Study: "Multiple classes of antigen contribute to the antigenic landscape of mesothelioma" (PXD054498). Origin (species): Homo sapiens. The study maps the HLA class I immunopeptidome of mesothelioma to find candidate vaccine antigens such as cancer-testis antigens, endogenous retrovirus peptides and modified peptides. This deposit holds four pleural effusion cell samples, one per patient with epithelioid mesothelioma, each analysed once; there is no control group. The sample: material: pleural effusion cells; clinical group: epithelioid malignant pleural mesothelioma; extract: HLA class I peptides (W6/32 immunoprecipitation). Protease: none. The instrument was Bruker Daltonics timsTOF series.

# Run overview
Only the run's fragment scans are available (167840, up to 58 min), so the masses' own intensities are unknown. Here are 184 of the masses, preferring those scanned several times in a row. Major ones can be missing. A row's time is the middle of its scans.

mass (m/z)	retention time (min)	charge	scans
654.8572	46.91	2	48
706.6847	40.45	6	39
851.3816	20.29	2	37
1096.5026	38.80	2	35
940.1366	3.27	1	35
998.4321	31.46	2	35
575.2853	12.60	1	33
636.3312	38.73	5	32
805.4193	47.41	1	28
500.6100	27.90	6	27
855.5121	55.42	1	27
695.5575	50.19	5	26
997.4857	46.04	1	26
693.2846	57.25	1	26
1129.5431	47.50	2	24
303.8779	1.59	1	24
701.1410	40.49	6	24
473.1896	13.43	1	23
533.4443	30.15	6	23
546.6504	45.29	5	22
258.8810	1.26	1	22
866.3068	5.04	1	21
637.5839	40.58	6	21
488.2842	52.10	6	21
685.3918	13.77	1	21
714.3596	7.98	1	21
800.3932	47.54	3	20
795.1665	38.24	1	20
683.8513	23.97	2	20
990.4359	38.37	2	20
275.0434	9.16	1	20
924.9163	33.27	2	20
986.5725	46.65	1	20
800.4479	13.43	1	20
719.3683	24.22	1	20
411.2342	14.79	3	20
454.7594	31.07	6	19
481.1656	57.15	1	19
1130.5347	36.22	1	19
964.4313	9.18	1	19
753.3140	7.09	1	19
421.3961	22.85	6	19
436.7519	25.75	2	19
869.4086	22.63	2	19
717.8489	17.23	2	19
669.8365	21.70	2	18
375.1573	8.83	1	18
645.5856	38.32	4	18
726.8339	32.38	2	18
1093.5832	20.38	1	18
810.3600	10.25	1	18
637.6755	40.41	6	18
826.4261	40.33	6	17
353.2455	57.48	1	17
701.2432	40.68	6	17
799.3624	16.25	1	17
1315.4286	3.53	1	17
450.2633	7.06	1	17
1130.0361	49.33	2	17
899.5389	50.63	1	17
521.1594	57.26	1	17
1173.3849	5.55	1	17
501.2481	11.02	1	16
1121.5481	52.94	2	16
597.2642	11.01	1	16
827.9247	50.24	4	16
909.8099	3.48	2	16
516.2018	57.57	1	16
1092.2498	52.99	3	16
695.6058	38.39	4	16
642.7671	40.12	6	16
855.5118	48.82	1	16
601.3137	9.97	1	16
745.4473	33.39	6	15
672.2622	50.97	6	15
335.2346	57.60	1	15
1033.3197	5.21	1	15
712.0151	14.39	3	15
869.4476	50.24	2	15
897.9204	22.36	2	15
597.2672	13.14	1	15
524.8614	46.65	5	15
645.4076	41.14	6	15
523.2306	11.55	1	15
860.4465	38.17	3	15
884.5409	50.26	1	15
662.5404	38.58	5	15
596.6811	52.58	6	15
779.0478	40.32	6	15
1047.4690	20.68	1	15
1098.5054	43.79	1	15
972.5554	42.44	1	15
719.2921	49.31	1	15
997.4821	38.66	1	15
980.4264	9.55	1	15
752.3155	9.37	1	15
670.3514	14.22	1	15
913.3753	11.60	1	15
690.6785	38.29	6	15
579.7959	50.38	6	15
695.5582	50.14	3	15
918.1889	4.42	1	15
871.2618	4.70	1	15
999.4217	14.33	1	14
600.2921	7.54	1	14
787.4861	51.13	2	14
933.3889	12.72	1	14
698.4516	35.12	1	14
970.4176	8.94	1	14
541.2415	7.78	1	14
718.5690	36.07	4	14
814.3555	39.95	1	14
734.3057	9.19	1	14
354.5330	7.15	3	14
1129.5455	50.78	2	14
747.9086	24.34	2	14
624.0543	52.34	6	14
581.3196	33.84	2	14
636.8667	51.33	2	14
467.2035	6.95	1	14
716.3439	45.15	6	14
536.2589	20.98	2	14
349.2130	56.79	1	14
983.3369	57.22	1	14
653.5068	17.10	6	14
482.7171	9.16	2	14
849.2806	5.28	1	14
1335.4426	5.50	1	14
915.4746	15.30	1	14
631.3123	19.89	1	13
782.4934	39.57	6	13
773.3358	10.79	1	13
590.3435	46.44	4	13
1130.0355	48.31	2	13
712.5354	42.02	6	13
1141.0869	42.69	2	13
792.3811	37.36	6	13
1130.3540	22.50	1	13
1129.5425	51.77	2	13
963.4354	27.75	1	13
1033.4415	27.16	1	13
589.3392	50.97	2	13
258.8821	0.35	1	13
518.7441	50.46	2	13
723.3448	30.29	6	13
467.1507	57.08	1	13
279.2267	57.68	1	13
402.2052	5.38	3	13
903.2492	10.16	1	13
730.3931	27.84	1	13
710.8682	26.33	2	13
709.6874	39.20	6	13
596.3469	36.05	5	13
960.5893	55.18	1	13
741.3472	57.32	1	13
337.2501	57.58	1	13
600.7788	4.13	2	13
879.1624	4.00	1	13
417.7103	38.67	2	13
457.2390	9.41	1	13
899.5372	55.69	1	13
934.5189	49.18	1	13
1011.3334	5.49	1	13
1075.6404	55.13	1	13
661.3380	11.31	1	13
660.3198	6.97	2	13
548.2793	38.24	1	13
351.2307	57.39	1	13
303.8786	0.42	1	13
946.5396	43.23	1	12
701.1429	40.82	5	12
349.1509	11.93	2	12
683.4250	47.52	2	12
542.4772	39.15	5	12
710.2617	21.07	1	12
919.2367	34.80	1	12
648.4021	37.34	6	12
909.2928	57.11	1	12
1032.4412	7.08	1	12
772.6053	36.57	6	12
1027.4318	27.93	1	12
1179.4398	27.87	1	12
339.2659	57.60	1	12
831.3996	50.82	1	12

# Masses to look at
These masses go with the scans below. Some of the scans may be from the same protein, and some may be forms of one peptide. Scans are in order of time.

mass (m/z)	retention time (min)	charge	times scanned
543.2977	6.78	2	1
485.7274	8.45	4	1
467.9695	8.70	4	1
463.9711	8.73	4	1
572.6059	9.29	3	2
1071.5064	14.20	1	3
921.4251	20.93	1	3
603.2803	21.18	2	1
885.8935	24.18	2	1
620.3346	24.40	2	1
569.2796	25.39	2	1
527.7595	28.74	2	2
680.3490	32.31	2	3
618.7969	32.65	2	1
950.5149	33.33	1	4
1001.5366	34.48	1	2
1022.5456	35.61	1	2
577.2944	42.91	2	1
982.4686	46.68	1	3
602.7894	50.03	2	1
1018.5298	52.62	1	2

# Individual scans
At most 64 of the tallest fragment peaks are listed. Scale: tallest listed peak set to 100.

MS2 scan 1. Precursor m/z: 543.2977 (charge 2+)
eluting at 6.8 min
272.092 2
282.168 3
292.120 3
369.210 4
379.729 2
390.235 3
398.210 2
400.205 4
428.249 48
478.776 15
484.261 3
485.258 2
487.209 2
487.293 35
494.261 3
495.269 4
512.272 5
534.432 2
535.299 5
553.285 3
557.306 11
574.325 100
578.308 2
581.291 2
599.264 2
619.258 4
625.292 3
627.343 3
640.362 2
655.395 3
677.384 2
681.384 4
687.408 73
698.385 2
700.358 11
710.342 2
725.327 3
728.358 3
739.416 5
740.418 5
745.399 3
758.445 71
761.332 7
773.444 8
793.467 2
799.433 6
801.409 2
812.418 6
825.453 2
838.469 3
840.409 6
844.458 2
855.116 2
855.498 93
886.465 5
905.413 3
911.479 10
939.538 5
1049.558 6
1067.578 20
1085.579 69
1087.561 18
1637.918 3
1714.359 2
Explained peaks:
ion	m/z
y3	390.235
y4	487.293
y5	574.325
y6	687.408
y7	758.445
y7^2+	379.729
y8	855.498
y8^2+	428.249
y9^2+	478.776
b5	512.272
b9	911.479
y5-NH3	557.306
y8-NH3	838.469
b5-H2O	494.261
b6-H2O	581.291
precursor	1085.579
int PAIS	369.210
int PAISPS	553.285
Best candidate: ETPAISPSKR
Posterior probability: 0.99
Not ruled out: n/a
From: Deoxyuridine 5'-triphosphate nucleotidohydrolase, mitochondrial (DUT, P33316)

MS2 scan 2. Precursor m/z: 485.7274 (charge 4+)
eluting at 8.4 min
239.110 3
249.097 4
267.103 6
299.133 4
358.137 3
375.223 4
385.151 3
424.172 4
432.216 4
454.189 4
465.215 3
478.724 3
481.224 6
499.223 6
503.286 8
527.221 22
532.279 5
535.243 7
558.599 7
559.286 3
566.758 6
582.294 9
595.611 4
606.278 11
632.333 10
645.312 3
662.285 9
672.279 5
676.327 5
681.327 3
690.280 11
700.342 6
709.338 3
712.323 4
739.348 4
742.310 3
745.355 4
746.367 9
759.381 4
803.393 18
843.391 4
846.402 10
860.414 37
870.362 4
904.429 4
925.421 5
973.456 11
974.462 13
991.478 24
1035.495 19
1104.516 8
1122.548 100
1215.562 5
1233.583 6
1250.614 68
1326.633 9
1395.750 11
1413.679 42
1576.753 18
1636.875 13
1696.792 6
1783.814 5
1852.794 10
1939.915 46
Explained peaks:
ion	m/z
y5	535.243
y6	606.278
y8^2+	432.216
y9	991.478
y11	1250.614
y12	1413.679
y13	1576.753
y14^3+	558.599
b2	267.103
b4	527.221
b5	690.280
y7-NH3	745.355
y8-NH3	846.402
y9-NH3	974.462
y10-H2O	1104.516
y11-NH3	1233.583
b2-H2O	249.097
b5-H2O	672.279
a2	239.110
a4	499.223
a5	662.285
precursor-H2O^4+	481.224
Best candidate: HEPYYKMQTRAGSRES
Posterior probability: 0.99
Not ruled out: n/a
From: Complement C1r subcomponent (C1R, P00736)

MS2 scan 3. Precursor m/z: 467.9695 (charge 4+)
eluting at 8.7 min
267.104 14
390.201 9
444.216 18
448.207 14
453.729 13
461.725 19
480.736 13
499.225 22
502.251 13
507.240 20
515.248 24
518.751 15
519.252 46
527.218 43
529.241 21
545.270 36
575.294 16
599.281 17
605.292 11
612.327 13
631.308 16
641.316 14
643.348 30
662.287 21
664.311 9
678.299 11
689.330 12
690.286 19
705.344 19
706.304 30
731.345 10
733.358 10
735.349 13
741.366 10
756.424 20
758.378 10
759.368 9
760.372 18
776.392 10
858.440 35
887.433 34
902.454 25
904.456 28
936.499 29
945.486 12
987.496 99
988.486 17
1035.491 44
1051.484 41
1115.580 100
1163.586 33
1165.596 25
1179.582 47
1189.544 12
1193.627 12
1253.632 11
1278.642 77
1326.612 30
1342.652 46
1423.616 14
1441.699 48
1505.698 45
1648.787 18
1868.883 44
Against scan 2, the neutral mass is about 71.03 Da lighter. Shared peaks include scan 2's b2, b4 and b5. Moved by the same mass: scan 2's y11 to 1179.582 (y10 here), y12 to 1342.652 (y11 here), y13 to 1505.698 (y12 here).
Explained peaks:
ion	m/z
y4	448.207
y5	519.252
y7	776.392
y8	904.456
y9	1051.484
y10	1179.582
y11	1342.652
y12	1505.698
b2	267.104
b4	527.218
b5	690.286
y7-H2O	758.378
y7-NH3	759.368
y8-NH3	887.433
y8-NH3^2+	444.216
y9-CH4SO	987.496
y10-CH4SO	1115.580
y11-CH4SO	1278.642
y12-CH4SO	1441.699
b12-NH3^2+	731.345
a4	499.225
a5	662.287
y9-CH4SO isotope	988.486
Best candidate: HEPYYKM[+15.9949]QTRAGSRE
Posterior probability: 0.99
Not ruled out: n/a
From: Complement C1r subcomponent (C1R, P00736)

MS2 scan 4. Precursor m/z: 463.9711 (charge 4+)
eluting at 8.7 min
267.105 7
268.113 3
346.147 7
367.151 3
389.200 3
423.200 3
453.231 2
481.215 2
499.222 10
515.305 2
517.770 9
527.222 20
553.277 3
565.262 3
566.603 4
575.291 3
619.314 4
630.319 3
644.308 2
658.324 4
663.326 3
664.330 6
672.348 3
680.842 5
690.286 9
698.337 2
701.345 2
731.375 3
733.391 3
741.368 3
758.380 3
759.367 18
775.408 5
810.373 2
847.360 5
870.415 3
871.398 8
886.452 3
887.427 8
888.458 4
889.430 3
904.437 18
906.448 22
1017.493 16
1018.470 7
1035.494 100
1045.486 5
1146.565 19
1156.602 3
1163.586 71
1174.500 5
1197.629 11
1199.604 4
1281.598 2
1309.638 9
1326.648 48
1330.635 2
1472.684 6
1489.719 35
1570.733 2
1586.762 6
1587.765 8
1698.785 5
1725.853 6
Compared with scan 3, this peptide measures about 15.99 Da lighter. The peaks in common include that scan's b2, b4 and b5. Moved by the same mass: scan 3's y9 to 1035.494, y10 to 1163.586, y11 to 1326.648, y12 to 1489.719.
Explained peaks:
ion	m/z
y9	1035.494
y10	1163.586
y11	1326.648
y12	1489.719
y13	1586.762
b2	267.105
b4	527.222
b5	690.286
y6-NH3	658.324
y7-H2O	758.380
y7-NH3	759.367
y8-H2O	886.452
y8-NH3	887.427
y9-H2O	1017.493
y9-NH3	1018.470
y10-NH3	1146.565
y11-NH3	1309.638
y12-NH3	1472.684
y14-NH3	1698.785
b3-H2O	346.147
a4	499.222
int YKM	423.200
b2 isotope	268.113
y13 isotope	1587.765
Best candidate: HEPYYKMQTRAGSRE
Posterior probability: 0.90
Not ruled out: n/a
From: Complement C1r subcomponent (C1R, P00736)

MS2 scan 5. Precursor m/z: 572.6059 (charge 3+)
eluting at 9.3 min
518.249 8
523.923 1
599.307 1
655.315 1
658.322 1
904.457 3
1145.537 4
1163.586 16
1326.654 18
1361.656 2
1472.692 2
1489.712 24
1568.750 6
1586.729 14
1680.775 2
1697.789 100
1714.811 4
Relative to scan 4, this peptide measures about 137.06 Da lighter. Shared peaks include that scan's y10, y11 and y12.
Explained peaks:
ion	m/z
y8	904.457
y9^2+	518.249
y10	1163.586
y11	1326.654
y12	1489.712
b13	1568.750
y6-NH3	658.322
y11-NH3^2+	655.315
y12-NH3	1472.692
Best candidate: EPYYKMQTRAGSRE
Posterior probability: 0.99
Not ruled out: n/a
From: Complement C1r subcomponent (C1R, P00736)

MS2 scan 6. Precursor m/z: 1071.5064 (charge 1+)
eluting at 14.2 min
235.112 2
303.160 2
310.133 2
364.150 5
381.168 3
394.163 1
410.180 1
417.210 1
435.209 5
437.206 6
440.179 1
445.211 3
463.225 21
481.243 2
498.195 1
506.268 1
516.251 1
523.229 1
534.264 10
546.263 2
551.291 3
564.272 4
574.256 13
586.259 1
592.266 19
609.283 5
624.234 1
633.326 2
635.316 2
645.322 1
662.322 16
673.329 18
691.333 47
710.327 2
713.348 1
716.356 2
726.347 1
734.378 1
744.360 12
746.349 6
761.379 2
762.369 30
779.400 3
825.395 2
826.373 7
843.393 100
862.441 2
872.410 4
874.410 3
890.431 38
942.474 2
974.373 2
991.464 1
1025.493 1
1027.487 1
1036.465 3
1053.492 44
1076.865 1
Explained peaks:
ion	m/z
y2	310.133
y3	381.168
y5	609.283
y6	746.349
y7	843.393
y8	942.474
b4	463.225
b5	592.266
b6	691.333
b7	762.369
b8	890.431
y7-H2O	825.395
y7-NH3	826.373
b4-H2O	445.211
b5-H2O	574.256
b6-H2O	673.329
b7-H2O	744.360
b8-H2O	872.410
a5	564.272
a7	734.378
a8	862.441
precursor-H2O	1053.492
int PH	235.112
int HEVA	437.206
int PHEVA	534.264
int PHEVAQ	662.322
Best candidate: EVPHEVAQY
Posterior probability: 0.99
Not ruled out: n/a
From: Ras association domain-containing protein 4 (RASSF4, Q9H2L5)

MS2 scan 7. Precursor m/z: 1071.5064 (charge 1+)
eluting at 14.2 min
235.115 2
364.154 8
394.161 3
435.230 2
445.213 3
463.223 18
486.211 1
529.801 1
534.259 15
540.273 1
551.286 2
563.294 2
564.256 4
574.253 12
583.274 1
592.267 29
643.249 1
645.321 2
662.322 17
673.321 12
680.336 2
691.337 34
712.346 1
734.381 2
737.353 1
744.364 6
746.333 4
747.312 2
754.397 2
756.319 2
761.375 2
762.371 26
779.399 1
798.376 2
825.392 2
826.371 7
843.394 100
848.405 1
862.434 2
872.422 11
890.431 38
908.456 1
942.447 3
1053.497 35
Same precursor as scan 6 and at about the same time. The peaks in common include that scan's b4, b5, b6, b7, b8, y6 and y7.
Explained peaks:
ion	m/z
y6	746.333
y7	843.394
y8	942.447
b4	463.223
b5	592.267
b6	691.337
b7	762.371
b8	890.431
y7-H2O	825.392
y7-NH3	826.371
b4-H2O	445.213
b5-H2O	574.253
b6-H2O	673.321
b7-H2O	744.364
b8-H2O	872.422
a4	435.230
a7	734.381
a8	862.434
precursor-H2O	1053.497
int PH	235.115
int PHE	364.154
int PHEVA	534.259
int PHEVAQ	662.322
Best candidate: EVPHEVAQY
Posterior probability: 0.99
Not ruled out: n/a
From: Ras association domain-containing protein 4 (RASSF4, Q9H2L5)

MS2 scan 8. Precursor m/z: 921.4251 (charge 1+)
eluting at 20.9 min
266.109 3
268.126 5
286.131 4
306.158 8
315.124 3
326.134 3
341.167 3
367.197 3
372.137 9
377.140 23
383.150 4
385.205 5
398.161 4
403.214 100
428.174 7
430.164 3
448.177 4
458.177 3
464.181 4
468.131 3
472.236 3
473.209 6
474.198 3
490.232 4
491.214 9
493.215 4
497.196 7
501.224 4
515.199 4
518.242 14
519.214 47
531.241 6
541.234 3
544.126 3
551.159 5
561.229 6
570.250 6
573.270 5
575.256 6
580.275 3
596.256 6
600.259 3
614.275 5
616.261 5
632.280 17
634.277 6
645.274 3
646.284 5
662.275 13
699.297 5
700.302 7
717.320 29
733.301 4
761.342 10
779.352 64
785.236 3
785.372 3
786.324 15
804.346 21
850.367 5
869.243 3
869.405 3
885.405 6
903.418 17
Explained peaks:
ion	m/z
y3	306.158
y4	403.214
y5	518.242
y6	575.256
y7	632.280
y8	779.352
y9	850.367
b6	519.214
b7	616.261
b8	717.320
b9	804.346
y4-H2O	385.205
y7-H2O	614.275
y8-H2O	761.342
b8-H2O	699.297
b9-H2O	786.324
a6	491.214
precursor-H2O	903.418
int PTS-H2O	268.126
int PTS	286.131
int FGGD	377.140
Best candidate: AAFGGDPTSV
Posterior probability: 0.99
Not ruled out: n/a
From: Acetylcholinesterase (ACHE, P22303)

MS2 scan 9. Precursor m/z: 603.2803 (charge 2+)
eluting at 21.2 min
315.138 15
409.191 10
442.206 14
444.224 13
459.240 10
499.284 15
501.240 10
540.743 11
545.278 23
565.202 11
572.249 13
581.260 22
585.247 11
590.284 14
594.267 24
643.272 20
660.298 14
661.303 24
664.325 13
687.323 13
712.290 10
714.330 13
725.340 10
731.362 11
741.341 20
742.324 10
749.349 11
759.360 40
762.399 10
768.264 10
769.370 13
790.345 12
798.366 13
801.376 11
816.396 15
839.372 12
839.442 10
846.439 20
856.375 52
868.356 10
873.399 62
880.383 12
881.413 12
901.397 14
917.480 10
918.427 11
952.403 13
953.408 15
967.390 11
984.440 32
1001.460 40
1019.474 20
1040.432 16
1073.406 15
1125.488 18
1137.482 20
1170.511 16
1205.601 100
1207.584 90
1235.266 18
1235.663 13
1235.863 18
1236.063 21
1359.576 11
Explained peaks:
ion	m/z
y5	661.303
y6	790.345
y7	918.427
y8	1019.474
b4	545.278
b5	660.298
b6	759.360
b7	873.399
b8	1001.460
b8^2+	501.240
y7-NH3	901.397
b5-NH3	643.272
b6-H2O	741.341
b6-NH3	742.324
b7-NH3	856.375
b8-NH3	984.440
a6	731.362
precursor-H2O^2+	594.267
Best candidate: WTKEDVNQW
Posterior probability: 0.99
Not ruled out: n/a
From: Sterile alpha motif domain-containing protein 9 (SAMD9, Q5K651)

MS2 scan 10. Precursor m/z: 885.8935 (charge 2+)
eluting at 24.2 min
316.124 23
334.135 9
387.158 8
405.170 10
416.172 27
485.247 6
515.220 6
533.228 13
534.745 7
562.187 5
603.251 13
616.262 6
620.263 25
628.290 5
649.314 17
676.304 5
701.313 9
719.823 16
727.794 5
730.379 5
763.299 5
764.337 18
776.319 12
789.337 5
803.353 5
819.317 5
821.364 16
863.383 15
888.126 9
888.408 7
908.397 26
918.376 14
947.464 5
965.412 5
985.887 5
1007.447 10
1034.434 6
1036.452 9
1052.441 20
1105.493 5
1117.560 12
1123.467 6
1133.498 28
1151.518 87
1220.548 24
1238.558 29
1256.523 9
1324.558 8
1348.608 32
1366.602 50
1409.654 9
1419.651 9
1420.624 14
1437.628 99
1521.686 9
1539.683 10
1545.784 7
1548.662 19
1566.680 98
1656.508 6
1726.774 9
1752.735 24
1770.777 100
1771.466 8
Explained peaks:
ion	m/z
y2	334.135
y3	405.170
y4	533.228
y5	620.263
y8	863.383
y10	1007.447
b5	649.314
b6	764.337
b7	821.364
b8	908.397
b9	965.412
b10	1052.441
b11	1151.518
b12	1238.558
b13	1366.602
b14	1437.628
b15	1566.680
y2-H2O	316.124
y3-H2O	387.158
y4-H2O	515.220
y5-NH3	603.251
y6-H2O	701.313
y7-NH3	789.337
b7-H2O	803.353
b10-H2O	1034.434
b11-H2O	1133.498
b12-H2O	1220.548
b13-H2O	1348.608
b14-H2O	1419.651
b14-NH3	1420.624
b15-H2O	1548.662
a14	1409.654
precursor	1770.777
int SQAE	416.172
Best candidate: KEIDYDGSGSVSQAEW
Posterior probability: 0.99
Not ruled out: n/a
From: Diacylglycerol kinase alpha (DGKA, P23743)

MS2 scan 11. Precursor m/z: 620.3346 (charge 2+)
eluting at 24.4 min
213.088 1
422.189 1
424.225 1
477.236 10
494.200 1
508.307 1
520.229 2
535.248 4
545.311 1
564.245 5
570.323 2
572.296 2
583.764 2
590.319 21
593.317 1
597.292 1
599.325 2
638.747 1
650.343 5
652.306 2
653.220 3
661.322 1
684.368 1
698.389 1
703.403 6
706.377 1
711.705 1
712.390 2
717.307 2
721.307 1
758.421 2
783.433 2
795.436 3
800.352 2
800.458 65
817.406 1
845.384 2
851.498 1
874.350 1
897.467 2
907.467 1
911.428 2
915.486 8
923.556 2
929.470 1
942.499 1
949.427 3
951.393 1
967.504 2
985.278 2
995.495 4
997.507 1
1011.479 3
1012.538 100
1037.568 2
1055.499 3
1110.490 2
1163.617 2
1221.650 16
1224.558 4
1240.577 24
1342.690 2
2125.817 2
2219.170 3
Explained peaks:
ion	m/z
y4	477.236
y5	590.319
y6	703.403
y7	800.458
y8	915.486
y9	1012.538
b6	650.343
y7-NH3	783.433
y8-H2O	897.467
y9-NH3	995.495
b5-NH3	520.229
int PD	213.088
Best candidate: QVPDPLLSSQR
Posterior probability: 0.99
Not ruled out: n/a
From: Rho GTPase-activating protein 30 (ARHGAP30, Q7Z6I6)

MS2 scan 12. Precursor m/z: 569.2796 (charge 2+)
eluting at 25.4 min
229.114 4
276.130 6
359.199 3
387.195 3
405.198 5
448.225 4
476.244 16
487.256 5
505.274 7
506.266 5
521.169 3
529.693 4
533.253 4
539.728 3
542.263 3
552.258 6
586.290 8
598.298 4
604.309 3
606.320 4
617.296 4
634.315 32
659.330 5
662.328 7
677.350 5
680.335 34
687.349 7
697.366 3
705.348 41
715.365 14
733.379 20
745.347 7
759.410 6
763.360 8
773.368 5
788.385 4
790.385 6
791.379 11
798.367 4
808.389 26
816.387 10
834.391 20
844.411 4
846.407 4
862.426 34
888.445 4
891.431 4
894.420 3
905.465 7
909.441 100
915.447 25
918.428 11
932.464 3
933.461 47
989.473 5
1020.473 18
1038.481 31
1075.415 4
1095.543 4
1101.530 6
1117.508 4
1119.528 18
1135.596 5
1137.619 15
Explained peaks:
ion	m/z
y2	276.130
y5	680.335
y6	808.389
y7	909.441
y8	1038.481
b2	229.114
b6	733.379
b7	862.426
b8	933.461
y5-H2O	662.328
y6-H2O	790.385
y6-NH3	791.379
y7-H2O	891.431
y8-H2O	1020.473
b6-H2O	715.365
b7-H2O	844.411
b8-H2O	915.447
a8	905.465
int KFEA	476.244
int TQKF	505.274
Best candidate: VETQKFEAW
Posterior probability: 0.99
Not ruled out: n/a
From: Formin-binding protein 1 (FNBP1, Q96RU3)

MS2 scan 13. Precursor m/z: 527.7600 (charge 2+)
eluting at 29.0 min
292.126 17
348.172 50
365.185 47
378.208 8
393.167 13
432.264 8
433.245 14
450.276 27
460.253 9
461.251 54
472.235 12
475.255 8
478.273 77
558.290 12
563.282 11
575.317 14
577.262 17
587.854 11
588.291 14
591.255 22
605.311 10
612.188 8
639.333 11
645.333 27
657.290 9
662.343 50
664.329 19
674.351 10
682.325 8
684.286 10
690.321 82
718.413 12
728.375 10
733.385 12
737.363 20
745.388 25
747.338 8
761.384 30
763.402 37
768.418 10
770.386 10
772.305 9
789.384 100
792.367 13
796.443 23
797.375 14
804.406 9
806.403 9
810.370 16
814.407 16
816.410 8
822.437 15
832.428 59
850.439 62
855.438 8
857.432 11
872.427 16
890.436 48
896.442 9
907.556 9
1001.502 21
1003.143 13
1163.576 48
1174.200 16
Explained peaks:
ion	m/z
y2	292.126
y3	393.167
y5	577.262
y6	690.321
b3	365.185
b4	478.273
b5	575.317
b6	662.343
b7	763.402
b8	850.439
b3-NH3	348.172
b4-H2O	460.253
b4-NH3	461.251
b5-NH3	558.290
b6-NH3	645.333
b7-H2O	745.388
b8-H2O	832.428
a4	450.276
a8	822.437
Best candidate: QVHLPSTSW
Posterior probability: 0.90
Not ruled out: n/a
From: Ras association domain-containing protein 4 (RASSF4, Q9H2L5)

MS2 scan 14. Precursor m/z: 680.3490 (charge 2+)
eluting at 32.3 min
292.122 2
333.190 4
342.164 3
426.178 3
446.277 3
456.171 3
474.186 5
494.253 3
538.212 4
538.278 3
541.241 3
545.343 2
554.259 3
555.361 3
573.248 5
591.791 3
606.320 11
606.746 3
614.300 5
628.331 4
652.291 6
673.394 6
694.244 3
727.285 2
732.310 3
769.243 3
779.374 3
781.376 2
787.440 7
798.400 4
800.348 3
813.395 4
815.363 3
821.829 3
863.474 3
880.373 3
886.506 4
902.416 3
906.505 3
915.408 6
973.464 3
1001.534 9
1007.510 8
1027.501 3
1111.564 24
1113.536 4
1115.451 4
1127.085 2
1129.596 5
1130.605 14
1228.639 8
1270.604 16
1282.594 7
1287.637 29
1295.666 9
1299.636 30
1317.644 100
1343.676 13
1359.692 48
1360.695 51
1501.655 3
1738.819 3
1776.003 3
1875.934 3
Explained peaks:
ion	m/z
y2	333.190
y3	446.277
y4	545.343
y6	673.394
y7	787.440
y8	886.506
y9	1001.534
y10	1129.596
b4	474.186
b5	573.248
b10	1027.501
b4-H2O	456.171
b7-NH3	727.285
precursor	1359.692
precursor isotope	1360.695
Best candidate: TEQDVNGAVLKW
Posterior probability: 0.99
Not ruled out: n/a
From: Sterile alpha motif domain-containing protein 9 (SAMD9, Q5K651)

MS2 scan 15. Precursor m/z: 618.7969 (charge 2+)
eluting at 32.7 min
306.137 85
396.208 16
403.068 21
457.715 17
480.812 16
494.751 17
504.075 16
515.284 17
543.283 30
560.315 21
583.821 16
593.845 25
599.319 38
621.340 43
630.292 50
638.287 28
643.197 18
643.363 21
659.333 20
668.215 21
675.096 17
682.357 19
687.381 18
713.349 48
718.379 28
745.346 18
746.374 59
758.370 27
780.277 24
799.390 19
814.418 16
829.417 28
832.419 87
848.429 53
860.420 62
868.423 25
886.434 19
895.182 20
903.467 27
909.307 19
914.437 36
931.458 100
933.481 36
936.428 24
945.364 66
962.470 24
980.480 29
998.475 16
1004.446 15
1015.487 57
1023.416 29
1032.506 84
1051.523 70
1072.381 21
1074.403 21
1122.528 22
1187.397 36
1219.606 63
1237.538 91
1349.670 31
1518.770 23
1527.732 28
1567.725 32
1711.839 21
Explained peaks:
ion	m/z
y2	306.137
y5	638.287
y8	980.480
y9	1051.523
y10	1122.528
b6	599.319
b7	713.349
b8	860.420
b9	931.458
b10	1032.506
y7-NH3	848.429
y8-H2O	962.470
b9-NH3	914.437
b9-NH3^2+	457.715
b10-NH3	1015.487
a8	832.419
a9	903.467
Best candidate: NAADKVNFATW
Posterior probability: 0.99
Not ruled out: n/a
From: General transcription factor IIF subunit 1 (GTF2F1, P35269)

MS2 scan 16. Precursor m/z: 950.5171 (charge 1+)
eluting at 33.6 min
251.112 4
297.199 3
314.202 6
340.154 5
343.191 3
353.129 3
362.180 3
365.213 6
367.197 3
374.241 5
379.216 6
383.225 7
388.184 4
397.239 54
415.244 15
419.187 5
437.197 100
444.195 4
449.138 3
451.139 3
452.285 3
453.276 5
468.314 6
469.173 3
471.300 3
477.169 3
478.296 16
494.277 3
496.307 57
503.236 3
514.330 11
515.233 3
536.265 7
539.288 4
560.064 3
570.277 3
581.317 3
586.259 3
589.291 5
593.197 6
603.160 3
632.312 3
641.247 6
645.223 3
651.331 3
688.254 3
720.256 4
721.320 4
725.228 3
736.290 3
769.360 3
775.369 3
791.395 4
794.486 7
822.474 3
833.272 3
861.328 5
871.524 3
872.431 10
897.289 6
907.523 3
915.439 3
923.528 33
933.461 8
Explained peaks:
ion	m/z
y3	340.154
y4	437.197
y5	536.265
b3	314.202
b4	415.244
b5	514.330
y4-H2O	419.187
b4-H2O	397.239
b5-H2O	496.307
precursor-NH3	933.461
Best candidate: TVITVPTGY
Posterior probability: 0.99
Not ruled out: n/a
From: Complement C1r subcomponent (C1R, P00736)

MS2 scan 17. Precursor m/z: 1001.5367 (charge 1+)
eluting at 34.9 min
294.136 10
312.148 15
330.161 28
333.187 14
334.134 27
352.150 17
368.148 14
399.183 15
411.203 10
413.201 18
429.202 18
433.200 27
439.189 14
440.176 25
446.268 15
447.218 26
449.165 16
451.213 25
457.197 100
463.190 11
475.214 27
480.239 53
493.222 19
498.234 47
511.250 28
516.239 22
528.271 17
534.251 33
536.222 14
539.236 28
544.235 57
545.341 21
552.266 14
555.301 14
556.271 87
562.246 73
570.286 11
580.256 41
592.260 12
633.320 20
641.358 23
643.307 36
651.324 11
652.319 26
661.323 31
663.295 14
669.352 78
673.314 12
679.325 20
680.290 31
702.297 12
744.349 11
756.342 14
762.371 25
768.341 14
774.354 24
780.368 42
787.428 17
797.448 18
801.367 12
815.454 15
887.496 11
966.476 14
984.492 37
Relative to scan 14, the neutral mass is about 358.15 Da lighter. Recurring here: scan 14's y2, y3, y4 and y7. Shifted by that mass: that scan's b10 to 669.352 (b7 here).
Explained peaks:
ion	m/z
y2	333.187
y3	446.268
y4	545.341
y7	787.428
b5	457.197
b6	556.271
b7	669.352
b8	797.448
b4-H2O	368.148
b5-H2O	439.189
b5-NH3	440.176
b6-NH3	539.236
b7-H2O	651.324
b7-NH3	652.319
a5	429.202
a6	528.271
a7	641.358
precursor-NH3	984.492
Best candidate: DVNGAVLKW
Posterior probability: 0.99
Not ruled out: n/a
From: Sterile alpha motif domain-containing protein 9 (SAMD9, Q5K651)
Apparently also in the isolation window: EVTYSVTGF (1+), giving b3 330.161, b4 493.222, b5 580.256, y6 673.314, b6 679.325, y7 774.354, b7 780.368

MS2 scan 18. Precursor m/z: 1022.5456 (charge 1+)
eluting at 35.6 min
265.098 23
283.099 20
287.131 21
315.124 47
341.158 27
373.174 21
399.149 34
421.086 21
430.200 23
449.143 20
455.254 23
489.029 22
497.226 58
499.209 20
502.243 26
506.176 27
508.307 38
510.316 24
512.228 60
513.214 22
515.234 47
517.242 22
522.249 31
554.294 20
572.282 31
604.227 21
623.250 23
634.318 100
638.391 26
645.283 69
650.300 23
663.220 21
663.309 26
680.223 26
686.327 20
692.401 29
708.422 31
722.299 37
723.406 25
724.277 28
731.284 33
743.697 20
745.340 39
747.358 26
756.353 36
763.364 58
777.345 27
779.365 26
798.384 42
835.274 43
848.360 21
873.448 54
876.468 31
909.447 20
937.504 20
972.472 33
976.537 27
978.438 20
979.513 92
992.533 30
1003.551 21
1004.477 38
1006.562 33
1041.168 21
Explained peaks:
ion	m/z
y4	508.307
y6	708.422
b3	315.124
b5	515.234
b7	763.364
b5-H2O	497.226
b6-NH3	645.283
b7-H2O	745.340
b8-H2O	873.448
a3	287.131
Best candidate: NEASIFTKL
Posterior probability: 0.90
Not ruled out: n/a
From: Nuclear receptor subfamily 1 group D member 2 (NR1D2, Q14995)

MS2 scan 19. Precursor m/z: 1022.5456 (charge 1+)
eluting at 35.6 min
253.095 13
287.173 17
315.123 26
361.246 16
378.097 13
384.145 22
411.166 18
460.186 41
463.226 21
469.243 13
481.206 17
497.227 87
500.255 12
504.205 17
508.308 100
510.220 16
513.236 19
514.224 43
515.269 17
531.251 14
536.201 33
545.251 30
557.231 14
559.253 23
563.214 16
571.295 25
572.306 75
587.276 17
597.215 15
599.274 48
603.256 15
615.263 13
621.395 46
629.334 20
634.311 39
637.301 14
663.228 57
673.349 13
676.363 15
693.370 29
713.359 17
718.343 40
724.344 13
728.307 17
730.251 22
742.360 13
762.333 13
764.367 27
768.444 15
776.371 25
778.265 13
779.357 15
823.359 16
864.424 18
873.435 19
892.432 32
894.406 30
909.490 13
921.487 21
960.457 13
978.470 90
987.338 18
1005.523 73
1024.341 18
Explained peaks:
ion	m/z
y3	361.246
y4	508.308
y5	621.395
b3	315.123
b4-H2O	384.145
b5-H2O	497.227
b8-H2O	873.435
precursor-NH3	1005.523
Best candidate: NEASIFTKL
Posterior probability: 0.98
Not ruled out: n/a
From: Nuclear receptor subfamily 1 group D member 2 (NR1D2, Q14995)

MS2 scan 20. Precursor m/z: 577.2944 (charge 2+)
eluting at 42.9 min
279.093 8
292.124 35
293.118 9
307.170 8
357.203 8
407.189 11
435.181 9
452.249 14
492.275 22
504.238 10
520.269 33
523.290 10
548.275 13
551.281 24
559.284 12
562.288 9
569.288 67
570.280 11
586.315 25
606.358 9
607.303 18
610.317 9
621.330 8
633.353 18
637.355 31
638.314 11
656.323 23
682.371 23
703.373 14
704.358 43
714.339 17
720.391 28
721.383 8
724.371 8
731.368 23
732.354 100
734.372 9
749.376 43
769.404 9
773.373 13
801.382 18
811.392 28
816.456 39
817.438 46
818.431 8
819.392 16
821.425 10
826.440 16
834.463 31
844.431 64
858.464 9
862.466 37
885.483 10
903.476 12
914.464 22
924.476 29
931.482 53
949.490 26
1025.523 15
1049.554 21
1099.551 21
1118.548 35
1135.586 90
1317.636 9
Explained peaks:
ion	m/z
y2	292.124
y6	811.392
y7	924.476
y8	1025.523
b5	586.315
b6	749.376
b7	862.466
b8	949.490
b5-NH3	569.288
b6-H2O	731.368
b6-NH3	732.354
b8-H2O	931.482
a6	721.383
a7	834.463
int KDY	407.189
int LKDY	520.269
Best candidate: QTLKDYLSW
Posterior probability: 0.99
Not ruled out: n/a
From: Probable tRNA(His) guanylyltransferase (THG1L, Q9NWX6)

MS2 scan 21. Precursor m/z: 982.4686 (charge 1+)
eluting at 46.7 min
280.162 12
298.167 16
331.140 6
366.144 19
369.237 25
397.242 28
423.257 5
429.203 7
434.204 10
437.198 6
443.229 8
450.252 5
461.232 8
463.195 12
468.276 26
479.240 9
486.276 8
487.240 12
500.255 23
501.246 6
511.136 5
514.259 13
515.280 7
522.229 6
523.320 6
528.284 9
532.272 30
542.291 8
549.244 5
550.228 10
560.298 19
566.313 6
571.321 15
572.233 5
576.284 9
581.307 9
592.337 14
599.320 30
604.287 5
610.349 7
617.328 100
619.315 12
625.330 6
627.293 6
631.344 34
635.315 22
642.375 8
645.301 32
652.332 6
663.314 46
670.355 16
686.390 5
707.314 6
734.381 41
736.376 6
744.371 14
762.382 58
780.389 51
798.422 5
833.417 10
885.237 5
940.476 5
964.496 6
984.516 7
Explained peaks:
ion	m/z
y6	617.328
y7	780.389
b3	366.144
b4	463.195
b5	550.228
b6	663.314
b7	762.382
b8	833.417
y6-H2O	599.320
b6-H2O	645.301
b7-H2O	744.371
a5	522.229
a6	635.315
a7	734.381
int PSLV	397.242
int YPSL	461.232
int PSLVA	468.276
Best candidate: MAYPSLVAM
Posterior probability: 0.99
Not ruled out: n/a
From: Immunoglobulin-binding protein 1 (IGBP1, P78318)

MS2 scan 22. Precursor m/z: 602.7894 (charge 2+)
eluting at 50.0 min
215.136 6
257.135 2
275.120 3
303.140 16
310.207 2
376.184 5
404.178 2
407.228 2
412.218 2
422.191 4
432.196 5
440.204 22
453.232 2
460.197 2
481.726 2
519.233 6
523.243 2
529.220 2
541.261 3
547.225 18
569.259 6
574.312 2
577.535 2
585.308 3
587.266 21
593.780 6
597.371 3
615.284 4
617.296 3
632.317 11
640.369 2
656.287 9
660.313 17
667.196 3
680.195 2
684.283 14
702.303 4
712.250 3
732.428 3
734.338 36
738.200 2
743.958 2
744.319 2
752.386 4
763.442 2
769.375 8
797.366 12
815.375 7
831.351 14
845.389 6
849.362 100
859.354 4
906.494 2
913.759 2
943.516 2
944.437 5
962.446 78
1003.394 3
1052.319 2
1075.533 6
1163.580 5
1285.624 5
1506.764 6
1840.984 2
Explained peaks:
ion	m/z
y2	303.140
y3	440.204
y4	587.266
y5	734.338
y6	849.362
y7	962.446
y7^2+	481.726
y8	1075.533
y3-H2O	422.191
y4-H2O	569.259
y6-H2O	831.351
y7-H2O	944.437
b4-H2O	453.232
a2	215.136
precursor-H2O^2+	593.780
int HH	275.120
int IDF	376.184
int FFH	432.196
int DFFH	547.225
Best candidate: EIIDFFHHF
Posterior probability: 0.99
Not ruled out: n/a
From: Autophagy-related protein 9B (ATG9B, Q674R7)

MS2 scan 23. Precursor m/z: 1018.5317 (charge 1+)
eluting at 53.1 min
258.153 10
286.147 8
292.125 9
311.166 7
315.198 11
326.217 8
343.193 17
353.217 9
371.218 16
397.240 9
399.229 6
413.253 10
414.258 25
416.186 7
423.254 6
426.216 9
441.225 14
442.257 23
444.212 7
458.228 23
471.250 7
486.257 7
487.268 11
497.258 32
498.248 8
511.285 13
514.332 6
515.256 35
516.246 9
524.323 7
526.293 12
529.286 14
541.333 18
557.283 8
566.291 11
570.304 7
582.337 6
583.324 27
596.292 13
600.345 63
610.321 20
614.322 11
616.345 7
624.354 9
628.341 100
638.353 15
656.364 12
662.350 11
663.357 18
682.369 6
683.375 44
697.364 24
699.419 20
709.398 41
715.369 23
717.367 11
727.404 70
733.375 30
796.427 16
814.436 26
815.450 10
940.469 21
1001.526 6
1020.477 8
Explained peaks:
ion	m/z
y2	292.125
y6	662.350
y7	733.375
b2	286.147
b4	458.228
b5	515.256
b6	628.341
b7	727.404
b8	814.436
y4-H2O	486.257
y7-H2O	715.369
b5-H2O	497.258
b6-H2O	610.321
b7-H2O	709.398
b8-H2O	796.427
a2	258.153
a6	600.345
a7	699.419
int ATGI	343.193
int TGIV	371.218
b8 isotope	815.450
Best candidate: WVATGIVSW
Posterior probability: 0.99
Not ruled out: n/a
From: Complement C1r subcomponent (C1R, P00736) (or a close relative)

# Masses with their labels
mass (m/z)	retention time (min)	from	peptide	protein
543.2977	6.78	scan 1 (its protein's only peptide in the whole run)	ETPAISPSKR	DUT (rests on one peptide)
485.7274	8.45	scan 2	HEPYYKMQTRAGSRES	C1R
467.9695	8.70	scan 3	HEPYYKM[+15.9949]QTRAGSRE	C1R
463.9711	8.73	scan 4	HEPYYKMQTRAGSRE	C1R
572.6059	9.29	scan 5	EPYYKMQTRAGSRE	C1R
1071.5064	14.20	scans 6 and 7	EVPHEVAQY	RASSF4
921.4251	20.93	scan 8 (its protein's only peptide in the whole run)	AAFGGDPTSV	ACHE (rests on one peptide)
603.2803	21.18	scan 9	WTKEDVNQW	SAMD9
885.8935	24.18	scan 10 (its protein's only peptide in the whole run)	KEIDYDGSGSVSQAEW	DGKA (rests on one peptide)
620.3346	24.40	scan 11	QVPDPLLSSQR	ARHGAP30
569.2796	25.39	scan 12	VETQKFEAW	FNBP1
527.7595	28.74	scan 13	QVHLPSTSW	RASSF4
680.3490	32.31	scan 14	TEQDVNGAVLKW	SAMD9
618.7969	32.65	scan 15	NAADKVNFATW	GTF2F1
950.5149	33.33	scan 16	TVITVPTGY	C1R
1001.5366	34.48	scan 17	DVNGAVLKW	SAMD9
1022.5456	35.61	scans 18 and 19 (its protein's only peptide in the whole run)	NEASIFTKL	NR1D2 (rests on one peptide)
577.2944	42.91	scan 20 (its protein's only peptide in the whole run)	QTLKDYLSW	THG1L (rests on one peptide)
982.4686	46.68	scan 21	MAYPSLVAM	IGBP1
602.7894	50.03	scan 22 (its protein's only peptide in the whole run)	EIIDFFHHF	ATG9B (rests on one peptide)
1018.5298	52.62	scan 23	WVATGIVSW	C1R (or a close relative)

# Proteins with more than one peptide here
- Scans 2, 3, 4, 5, 16 and 23: 5 peptides of Complement C1r subcomponent (C1R, P00736). These scans cover residues 46-54, 407-422 and 668-676 of its 705 residues. 1 of the peptides could also come from a close relative.
- Scans 6, 7 and 13: 2 peptides of Ras association domain-containing protein 4 (RASSF4, Q9H2L5). These scans cover residues 77-85 and 265-273 of its 321 residues.
- Scans 9, 14 and 17: 3 peptides of Sterile alpha motif domain-containing protein 9 (SAMD9, Q5K651). These scans cover residues 14-22 and 37-48 of its 1589 residues.